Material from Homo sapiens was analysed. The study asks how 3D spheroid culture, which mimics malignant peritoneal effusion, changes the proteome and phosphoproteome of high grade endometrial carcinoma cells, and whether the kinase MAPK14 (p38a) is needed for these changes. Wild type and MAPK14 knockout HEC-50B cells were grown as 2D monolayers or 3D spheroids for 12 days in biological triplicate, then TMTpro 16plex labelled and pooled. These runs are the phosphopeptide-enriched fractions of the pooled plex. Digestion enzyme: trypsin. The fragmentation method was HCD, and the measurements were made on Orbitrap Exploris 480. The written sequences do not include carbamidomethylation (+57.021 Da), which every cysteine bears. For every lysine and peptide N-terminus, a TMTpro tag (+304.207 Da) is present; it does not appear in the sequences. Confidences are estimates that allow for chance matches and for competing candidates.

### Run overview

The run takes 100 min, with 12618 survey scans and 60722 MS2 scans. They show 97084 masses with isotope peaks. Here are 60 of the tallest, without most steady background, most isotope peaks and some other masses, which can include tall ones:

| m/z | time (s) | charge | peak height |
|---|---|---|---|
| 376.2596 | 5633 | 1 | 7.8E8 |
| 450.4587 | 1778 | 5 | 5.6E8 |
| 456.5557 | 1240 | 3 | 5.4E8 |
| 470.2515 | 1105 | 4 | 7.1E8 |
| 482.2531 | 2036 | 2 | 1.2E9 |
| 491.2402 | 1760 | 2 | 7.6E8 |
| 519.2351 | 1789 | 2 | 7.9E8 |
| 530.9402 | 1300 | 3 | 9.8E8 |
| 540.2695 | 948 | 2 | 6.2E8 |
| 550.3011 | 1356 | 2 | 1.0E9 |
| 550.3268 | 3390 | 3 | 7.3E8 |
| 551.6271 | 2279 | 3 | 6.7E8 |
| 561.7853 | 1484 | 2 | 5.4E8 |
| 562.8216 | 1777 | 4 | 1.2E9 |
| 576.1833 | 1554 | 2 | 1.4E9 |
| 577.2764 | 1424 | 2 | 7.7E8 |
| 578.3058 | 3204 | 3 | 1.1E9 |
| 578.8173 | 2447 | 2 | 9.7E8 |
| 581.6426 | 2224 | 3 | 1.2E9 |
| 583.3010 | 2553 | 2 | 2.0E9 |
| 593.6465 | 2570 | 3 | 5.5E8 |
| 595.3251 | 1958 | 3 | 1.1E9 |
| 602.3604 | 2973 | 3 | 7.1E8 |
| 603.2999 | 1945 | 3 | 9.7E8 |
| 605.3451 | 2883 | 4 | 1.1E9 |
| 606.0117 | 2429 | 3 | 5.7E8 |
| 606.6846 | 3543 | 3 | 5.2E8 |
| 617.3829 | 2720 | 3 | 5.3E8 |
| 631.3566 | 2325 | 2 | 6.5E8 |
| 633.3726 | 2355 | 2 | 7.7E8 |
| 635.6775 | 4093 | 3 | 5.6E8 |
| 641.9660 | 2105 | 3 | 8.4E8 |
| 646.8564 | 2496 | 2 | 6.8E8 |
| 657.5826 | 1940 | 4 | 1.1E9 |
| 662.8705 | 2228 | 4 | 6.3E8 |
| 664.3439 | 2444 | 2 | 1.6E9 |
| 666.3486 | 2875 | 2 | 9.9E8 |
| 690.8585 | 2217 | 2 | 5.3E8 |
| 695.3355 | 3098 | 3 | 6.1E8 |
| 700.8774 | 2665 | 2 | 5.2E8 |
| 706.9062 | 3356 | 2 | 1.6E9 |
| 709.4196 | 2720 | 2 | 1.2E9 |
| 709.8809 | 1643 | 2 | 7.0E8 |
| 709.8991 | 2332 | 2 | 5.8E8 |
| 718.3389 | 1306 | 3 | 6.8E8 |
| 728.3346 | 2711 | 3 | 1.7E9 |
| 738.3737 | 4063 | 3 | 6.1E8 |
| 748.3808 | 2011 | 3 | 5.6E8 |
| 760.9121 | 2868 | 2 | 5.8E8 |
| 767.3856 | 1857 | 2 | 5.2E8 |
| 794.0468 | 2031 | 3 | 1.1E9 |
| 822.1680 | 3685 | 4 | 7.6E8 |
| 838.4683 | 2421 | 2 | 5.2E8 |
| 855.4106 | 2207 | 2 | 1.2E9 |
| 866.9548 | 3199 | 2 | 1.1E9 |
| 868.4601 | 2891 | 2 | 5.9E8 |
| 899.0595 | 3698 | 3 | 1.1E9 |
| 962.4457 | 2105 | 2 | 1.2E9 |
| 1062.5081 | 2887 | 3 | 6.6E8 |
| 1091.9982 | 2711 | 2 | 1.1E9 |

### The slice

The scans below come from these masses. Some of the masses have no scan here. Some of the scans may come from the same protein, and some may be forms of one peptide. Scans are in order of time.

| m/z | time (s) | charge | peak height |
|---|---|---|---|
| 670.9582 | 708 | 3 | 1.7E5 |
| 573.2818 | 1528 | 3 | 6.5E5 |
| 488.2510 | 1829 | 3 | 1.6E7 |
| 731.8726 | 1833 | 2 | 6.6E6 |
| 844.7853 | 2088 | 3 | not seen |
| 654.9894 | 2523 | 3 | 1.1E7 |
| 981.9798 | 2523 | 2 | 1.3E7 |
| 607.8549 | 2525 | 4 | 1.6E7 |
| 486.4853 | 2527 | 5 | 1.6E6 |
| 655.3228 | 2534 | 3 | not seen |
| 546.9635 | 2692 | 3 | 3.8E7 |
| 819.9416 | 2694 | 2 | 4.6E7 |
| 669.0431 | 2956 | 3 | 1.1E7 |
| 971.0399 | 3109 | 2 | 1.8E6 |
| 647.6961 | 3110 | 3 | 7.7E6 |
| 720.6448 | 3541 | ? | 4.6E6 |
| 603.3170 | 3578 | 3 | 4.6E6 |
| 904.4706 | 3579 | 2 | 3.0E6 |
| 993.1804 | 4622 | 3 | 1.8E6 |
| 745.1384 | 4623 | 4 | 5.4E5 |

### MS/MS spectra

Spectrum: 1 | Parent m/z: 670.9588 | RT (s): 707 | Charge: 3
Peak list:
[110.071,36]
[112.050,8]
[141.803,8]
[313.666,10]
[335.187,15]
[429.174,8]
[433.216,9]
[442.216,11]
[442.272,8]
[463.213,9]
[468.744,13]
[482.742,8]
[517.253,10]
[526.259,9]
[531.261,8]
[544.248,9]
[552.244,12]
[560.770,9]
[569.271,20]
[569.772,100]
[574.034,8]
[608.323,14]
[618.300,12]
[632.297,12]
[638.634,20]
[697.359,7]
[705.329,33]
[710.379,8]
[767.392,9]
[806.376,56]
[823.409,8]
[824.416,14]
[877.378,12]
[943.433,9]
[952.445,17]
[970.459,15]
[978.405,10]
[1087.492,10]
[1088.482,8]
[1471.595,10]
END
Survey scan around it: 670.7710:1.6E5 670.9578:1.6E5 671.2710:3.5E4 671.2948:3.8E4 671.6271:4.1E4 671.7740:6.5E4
Explained peaks:
433.216  y4+
618.300  y6+
705.329  y7+
806.376  y8+
943.433  y9+
1087.492  y11+
544.248  y11++
442.272  b1+
463.213  y9-H2O++
313.666  b3-H3PO4++
697.359  b4-H3PO4+
442.216  b6-H3PO4++
970.459  b7-H3PO4+
110.071  imm H
Peptide: HDS[Phospho]AEGSHTSGQSNGR (near certain)

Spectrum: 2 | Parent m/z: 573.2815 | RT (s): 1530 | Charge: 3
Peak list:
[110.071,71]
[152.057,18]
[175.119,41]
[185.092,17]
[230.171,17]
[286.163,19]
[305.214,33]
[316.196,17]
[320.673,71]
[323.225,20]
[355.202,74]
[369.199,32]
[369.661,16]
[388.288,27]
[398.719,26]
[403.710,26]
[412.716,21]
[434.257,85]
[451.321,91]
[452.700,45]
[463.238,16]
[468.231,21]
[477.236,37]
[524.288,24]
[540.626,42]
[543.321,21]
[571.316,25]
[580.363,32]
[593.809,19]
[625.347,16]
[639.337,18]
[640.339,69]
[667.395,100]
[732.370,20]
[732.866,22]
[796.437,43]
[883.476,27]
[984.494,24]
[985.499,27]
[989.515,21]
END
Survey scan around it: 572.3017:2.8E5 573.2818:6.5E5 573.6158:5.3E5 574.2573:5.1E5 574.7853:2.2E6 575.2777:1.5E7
Explained peaks:
451.321  y1+
580.363  y2+
667.395  y3+
796.437  y4+
398.719  y4++
883.476  y5+
434.257  b1+
571.316  b2+
286.163  b2++
369.661  b3++
593.809  y8-H3PO4++
640.339  b3-H3PO4+
320.673  b3-H3PO4++
369.199  b4-H3PO4++
412.716  b5-H3PO4++
452.700  b5-H2O++
477.236  b6-H3PO4++
543.321  a2+
540.626  precursor-H3PO4+++
185.092  PS internal
110.071  imm H
305.214  tag ion
Peptide: EHS[Phospho]PSESEK (near certain)

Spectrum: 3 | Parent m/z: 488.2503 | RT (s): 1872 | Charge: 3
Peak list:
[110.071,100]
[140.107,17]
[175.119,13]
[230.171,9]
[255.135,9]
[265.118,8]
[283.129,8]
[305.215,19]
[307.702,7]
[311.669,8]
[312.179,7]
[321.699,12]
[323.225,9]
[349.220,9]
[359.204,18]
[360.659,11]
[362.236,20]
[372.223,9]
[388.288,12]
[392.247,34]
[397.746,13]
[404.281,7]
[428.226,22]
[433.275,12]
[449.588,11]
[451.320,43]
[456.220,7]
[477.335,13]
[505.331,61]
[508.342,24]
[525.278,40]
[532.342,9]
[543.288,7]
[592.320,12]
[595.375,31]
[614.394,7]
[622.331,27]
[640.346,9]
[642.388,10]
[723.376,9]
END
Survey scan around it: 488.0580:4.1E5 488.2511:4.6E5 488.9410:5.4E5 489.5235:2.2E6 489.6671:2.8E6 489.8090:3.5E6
Explained peaks:
175.119  y1+
359.204  y3+
360.659  y6++
392.247  b1+
505.331  b2+
642.388  b3+
321.699  b3++
372.223  b4++
428.226  y4-H3PO4+
525.278  y5-H3PO4+
622.331  y6-H3PO4+
311.669  y6-H3PO4++
723.376  y7-H3PO4+
477.335  a2+
614.394  a3+
110.071  imm H
305.215  tag ion
Peptide: SLHTPPS[Phospho]PSR (very likely)

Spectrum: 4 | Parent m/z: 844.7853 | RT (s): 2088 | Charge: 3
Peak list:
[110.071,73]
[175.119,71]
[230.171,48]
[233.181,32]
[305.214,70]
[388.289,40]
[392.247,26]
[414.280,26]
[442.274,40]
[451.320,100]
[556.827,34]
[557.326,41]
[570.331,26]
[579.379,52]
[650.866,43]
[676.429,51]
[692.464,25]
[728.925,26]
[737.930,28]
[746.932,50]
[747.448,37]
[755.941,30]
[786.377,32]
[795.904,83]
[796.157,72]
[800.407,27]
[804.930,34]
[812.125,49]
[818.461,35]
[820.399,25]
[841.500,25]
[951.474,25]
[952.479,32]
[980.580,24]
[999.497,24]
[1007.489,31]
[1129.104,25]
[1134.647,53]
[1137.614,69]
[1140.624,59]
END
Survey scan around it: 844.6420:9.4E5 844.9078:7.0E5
Explained peaks:
451.320  y1+
579.379  y2+
692.464  y3+
980.580  y6+
1134.647  y8+
442.274  b1+
570.331  b2+
650.866  b6-H3PO4++
414.280  a1+
812.125  precursor-H3PO4+++
110.071  imm H
305.214  tag ion
Peptide: HQS[Phospho]DKNPGSSNLQK (near certain)

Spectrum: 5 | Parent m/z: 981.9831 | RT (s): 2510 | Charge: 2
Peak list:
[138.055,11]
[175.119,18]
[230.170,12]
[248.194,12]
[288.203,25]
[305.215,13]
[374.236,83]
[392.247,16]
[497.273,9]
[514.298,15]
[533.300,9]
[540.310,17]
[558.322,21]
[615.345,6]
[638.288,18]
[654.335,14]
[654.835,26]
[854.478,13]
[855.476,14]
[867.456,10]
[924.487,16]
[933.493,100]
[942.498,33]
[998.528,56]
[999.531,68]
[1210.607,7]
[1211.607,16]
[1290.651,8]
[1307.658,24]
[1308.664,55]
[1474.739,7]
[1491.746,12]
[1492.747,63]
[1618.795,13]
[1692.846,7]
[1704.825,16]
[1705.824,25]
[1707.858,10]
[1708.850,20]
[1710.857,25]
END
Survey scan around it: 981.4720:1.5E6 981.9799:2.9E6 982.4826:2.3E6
Explained peaks:
175.119  y1+
288.203  y2+
514.298  y4+
615.345  y5+
854.478  y8+
998.528  y10+
1210.607  y12+
1307.658  y13+
654.335  y13++
1491.746  y15+
497.273  y4-NH3+
558.322  b3-H3PO4+
638.288  b3-H2O+
867.456  b6-H3PO4+
305.215  tag ion
855.476  y8+ iso1
999.531  y10+ iso1
Peptide: S[Phospho]PSPPDGSPAATPEIR (near certain)

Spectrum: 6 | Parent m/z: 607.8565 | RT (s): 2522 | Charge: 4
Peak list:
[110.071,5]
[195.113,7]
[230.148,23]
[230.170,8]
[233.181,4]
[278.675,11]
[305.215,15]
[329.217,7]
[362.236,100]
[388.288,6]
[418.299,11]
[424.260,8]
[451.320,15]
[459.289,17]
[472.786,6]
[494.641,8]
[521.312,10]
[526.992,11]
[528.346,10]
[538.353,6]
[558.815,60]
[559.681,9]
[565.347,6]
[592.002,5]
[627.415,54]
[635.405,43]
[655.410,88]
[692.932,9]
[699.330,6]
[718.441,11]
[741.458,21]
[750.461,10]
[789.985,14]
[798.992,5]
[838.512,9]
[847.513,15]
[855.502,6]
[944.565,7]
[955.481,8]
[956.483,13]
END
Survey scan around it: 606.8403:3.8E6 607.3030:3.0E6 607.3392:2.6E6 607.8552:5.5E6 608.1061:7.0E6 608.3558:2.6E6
Explained peaks:
451.320  y1+
538.353  y2+
635.405  y3+
592.002  y10+++
362.236  b1+
459.289  b2+
655.410  b4+
718.441  y4-H3PO4+
855.502  y5-H3PO4+
692.932  y7-H3PO4++
741.458  y8-H3PO4++
789.985  y9-H3PO4++
838.512  y10-H3PO4++
528.346  a3+
627.415  a4+
195.113  PP internal
110.071  imm H
305.215  tag ion
Peptide: GPPVPPPPKHT[Phospho]PSK (near certain)

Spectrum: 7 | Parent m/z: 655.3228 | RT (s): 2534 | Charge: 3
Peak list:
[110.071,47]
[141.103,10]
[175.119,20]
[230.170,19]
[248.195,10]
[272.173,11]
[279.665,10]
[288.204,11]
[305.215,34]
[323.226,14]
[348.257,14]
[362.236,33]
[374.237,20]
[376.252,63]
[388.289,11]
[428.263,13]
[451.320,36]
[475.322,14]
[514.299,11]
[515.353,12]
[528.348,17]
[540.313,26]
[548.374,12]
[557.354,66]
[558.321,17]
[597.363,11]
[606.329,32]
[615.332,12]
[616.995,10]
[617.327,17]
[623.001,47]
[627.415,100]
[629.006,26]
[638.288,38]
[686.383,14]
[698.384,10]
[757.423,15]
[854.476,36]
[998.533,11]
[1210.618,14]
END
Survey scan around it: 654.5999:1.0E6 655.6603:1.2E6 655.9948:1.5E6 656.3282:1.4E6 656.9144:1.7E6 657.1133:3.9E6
Explained peaks:
175.119  y1+
288.204  y2+
514.299  y4+
686.383  y6+
757.423  y7+
854.476  y8+
998.533  y10+
1210.618  y12+
558.321  b3-H3PO4+
638.288  b3-H2O+
305.215  tag ion
Peptide: S[Phospho]PSPPDGSPAATPEIR at M+1 (near certain)

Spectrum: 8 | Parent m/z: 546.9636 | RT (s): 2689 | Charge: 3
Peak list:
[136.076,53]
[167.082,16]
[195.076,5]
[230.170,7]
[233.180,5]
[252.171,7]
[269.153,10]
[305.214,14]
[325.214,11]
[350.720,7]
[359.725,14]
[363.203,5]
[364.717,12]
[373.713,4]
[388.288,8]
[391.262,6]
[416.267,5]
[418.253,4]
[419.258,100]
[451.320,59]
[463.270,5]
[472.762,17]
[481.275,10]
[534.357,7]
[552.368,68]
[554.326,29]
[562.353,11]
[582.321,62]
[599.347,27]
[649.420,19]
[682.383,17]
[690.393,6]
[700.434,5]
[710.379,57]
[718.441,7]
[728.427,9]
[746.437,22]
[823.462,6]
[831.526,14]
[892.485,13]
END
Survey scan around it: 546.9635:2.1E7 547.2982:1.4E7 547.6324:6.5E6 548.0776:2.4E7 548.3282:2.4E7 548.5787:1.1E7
Explained peaks:
451.320  y1+
552.368  y2+
649.420  y3+
325.214  y3++
419.258  b1+
582.321  b2+
710.379  b3+
823.462  b4+
534.357  y2-H2O+
718.441  y4-H3PO4+
359.725  y4-H3PO4++
831.526  y5-H3PO4+
416.267  y5-H3PO4++
892.485  b5-H3PO4+
391.262  a1+
554.326  a2+
682.383  a3+
136.076  imm Y
305.214  tag ion
Peptide: NYQLS[Phospho]PTK (near certain)

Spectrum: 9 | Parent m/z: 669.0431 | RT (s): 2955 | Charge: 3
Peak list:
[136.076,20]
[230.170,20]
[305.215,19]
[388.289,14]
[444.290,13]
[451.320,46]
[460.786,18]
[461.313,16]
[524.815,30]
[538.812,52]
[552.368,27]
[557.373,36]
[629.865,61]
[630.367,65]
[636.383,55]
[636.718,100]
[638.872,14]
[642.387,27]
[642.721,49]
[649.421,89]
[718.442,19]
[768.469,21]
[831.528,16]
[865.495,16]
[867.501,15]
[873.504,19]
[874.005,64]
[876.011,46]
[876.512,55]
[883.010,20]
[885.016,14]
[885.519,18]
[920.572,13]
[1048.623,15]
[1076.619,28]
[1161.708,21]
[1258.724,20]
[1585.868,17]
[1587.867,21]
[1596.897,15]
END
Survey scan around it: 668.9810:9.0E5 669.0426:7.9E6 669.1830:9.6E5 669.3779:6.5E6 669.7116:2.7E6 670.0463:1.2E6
Against scan 8, the neutral mass is about 366.24 Da heavier. The peaks in common include scan 8's y1+, y2+ and y3+. Shifted by that mass: that scan's b3+ to 1076.619 (b6+ here).
Explained peaks:
451.320  y1+
552.368  y2+
649.421  y3+
461.313  b1+
1076.619  b6+
538.812  b6++
718.442  y4-H3PO4+
831.528  y5-H3PO4+
557.373  b2-NH3+
768.469  b4-NH3+
1258.724  b8-H3PO4+
629.865  b8-H3PO4++
1048.623  a6+
636.383  precursor-H3PO4+++
136.076  imm Y
305.215  tag ion
630.367  b8-H3PO4++ iso1
636.718  precursor-H3PO4+++ iso1
Peptide: RIPNYQLS[Phospho]PTK (near certain)

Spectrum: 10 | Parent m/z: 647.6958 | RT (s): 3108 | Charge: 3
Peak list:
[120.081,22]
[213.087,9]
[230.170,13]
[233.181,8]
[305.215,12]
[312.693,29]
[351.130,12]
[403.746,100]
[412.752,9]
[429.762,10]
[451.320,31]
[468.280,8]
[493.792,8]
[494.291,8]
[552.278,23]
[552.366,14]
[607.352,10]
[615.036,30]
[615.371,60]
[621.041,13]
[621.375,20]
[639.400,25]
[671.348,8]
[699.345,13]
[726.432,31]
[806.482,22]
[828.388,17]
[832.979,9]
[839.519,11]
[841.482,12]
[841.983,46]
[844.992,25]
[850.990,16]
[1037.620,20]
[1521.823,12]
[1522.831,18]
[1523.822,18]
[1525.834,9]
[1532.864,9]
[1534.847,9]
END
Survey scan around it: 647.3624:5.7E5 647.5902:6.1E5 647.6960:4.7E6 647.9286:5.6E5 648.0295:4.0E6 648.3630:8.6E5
Explained peaks:
451.320  y1+
552.366  y2+
639.400  y3+
726.432  y4+
839.519  y5+
1037.620  y7+
468.280  b1+
312.693  b2++
607.352  b2-NH3+
806.482  b4-H3PO4+
403.746  b4-H3PO4++
615.036  precursor-H3PO4+++
305.215  tag ion
615.371  precursor-H3PO4+++ iso1
Peptide: YRLS[Phospho]PTLSSTK (near certain)

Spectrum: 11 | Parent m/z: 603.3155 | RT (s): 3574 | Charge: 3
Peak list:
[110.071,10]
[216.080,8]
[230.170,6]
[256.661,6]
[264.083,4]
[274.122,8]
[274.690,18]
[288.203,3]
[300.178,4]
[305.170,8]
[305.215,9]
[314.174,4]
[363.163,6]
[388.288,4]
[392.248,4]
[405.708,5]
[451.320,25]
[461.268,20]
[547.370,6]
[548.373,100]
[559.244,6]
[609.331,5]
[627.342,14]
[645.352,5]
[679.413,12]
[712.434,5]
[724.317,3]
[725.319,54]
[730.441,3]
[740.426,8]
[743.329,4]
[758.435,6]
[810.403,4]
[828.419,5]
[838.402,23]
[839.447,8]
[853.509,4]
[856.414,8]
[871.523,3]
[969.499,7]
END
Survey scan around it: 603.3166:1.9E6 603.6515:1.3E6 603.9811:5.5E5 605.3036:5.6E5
Explained peaks:
451.320  y1+
548.373  y2+
274.690  y2++
679.413  y3+
839.447  y4+
392.248  b1+
559.244  b2+
743.329  b4+
856.414  b5+
969.499  b6+
461.268  b2-H3PO4+
645.352  b4-H3PO4+
725.319  b4-H2O+
758.435  b5-H3PO4+
838.402  b5-H2O+
871.523  b6-H3PO4+
828.419  a5+
274.122  IC internal
305.215  tag ion
Peptide: SS[Phospho]PSIICMPK (near certain)

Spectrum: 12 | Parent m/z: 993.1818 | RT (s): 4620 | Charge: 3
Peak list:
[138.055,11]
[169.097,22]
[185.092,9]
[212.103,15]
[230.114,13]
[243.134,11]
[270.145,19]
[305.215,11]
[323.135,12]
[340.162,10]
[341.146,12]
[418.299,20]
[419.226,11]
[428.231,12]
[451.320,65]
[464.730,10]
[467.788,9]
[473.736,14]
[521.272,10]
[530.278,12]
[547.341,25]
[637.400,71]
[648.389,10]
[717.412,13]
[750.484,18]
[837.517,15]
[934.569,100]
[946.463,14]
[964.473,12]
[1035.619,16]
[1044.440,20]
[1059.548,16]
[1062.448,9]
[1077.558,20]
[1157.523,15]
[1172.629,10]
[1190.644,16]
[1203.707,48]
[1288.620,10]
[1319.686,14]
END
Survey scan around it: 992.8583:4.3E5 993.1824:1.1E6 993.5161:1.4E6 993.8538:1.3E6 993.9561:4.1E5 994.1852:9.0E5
Explained peaks:
451.320  y1+
637.400  y2+
750.484  y3+
837.517  y4+
934.569  y5+
467.788  y5++
1035.619  y6+
1203.707  y8+
418.299  b1+
547.341  b2+
648.389  b3+
1062.448  b6+
1288.620  b8+
717.412  b4-H3PO4+
964.473  b6-H3PO4+
1044.440  b6-H2O+
1077.558  b7-H3PO4+
1157.523  b7-H2O+
1190.644  b8-H3PO4+
1319.686  b9-H3PO4+
169.097  PA internal
185.092  PS internal
212.103  QT-H2O internal
230.114  QT internal
243.134  LE internal
270.145  PAT internal
305.215  tag ion
Peptide: IETS[Phospho]CSLLEQTQPATPSLWK (near certain)

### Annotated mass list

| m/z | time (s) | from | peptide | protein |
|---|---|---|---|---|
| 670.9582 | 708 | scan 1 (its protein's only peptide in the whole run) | HDS[Phospho]AEGSHTSGQSNGR | AGO2 (rests on one peptide) |
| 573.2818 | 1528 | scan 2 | EHS[Phospho]PSESEK | NFX1 |
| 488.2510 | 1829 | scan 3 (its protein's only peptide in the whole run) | SLHTPPS[Phospho]PSR | CNOT2 (rests on one peptide) |
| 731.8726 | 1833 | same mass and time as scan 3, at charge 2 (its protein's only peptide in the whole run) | SLHTPPS[Phospho]PSR | CNOT2 (rests on one peptide) |
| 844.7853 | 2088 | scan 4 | HQS[Phospho]DKNPGSSNLQK | NFX1 |
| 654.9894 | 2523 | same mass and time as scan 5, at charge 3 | S[Phospho]PSPPDGSPAATPEIR | BIN1 |
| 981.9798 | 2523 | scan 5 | S[Phospho]PSPPDGSPAATPEIR | BIN1 |
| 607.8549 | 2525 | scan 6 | GPPVPPPPKHT[Phospho]PSK | BIN1 |
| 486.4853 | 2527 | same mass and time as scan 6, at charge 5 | GPPVPPPPKHT[Phospho]PSK | BIN1 |
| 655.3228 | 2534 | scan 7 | S[Phospho]PSPPDGSPAATPEIR at M+1 | BIN1 |
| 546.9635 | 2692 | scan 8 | NYQLS[Phospho]PTK | NBN |
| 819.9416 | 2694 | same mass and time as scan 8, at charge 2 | NYQLS[Phospho]PTK | NBN |
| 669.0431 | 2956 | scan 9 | RIPNYQLS[Phospho]PTK | NBN |
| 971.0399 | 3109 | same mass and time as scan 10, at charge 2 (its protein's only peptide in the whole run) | YRLS[Phospho]PTLSSTK | MCPH1 (rests on one peptide) |
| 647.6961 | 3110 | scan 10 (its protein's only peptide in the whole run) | YRLS[Phospho]PTLSSTK | MCPH1 (rests on one peptide) |
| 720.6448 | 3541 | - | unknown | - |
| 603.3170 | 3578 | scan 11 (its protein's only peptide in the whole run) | SS[Phospho]PSIICMPK | CNOT2 (rests on one peptide) |
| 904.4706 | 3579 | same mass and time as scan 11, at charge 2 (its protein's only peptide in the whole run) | SS[Phospho]PSIICMPK | CNOT2 (rests on one peptide) |
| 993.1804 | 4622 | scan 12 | IETS[Phospho]CSLLEQTQPATPSLWK | NBN |
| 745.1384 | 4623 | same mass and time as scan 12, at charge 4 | IETS[Phospho]CSLLEQTQPATPSLWK | NBN |

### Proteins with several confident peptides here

- Scans 2 and 4: 2 peptides of Transcriptional repressor NF-X1 (NFX1, Q12986). These scans cover residues 148-156 and 1093-1106 of its 1120 residues.
- Scans 3 and 11: 2 peptides of CCR4-NOT transcription complex subunit 2 (CNOT2, Q9NZN8). These scans cover residues 120-129 and 169-178 of its 540 residues.
- Scans 5, 6 and 7: 2 peptides of Myc box-dependent-interacting protein 1 (BIN1, O00499). These scans cover residues 296-311 and 338-351 of its 593 residues.
- Scans 8, 9 and 12: 3 peptides of Nibrin (NBN, O60934). These scans cover residues 425-435 and 483-502 of its 754 residues.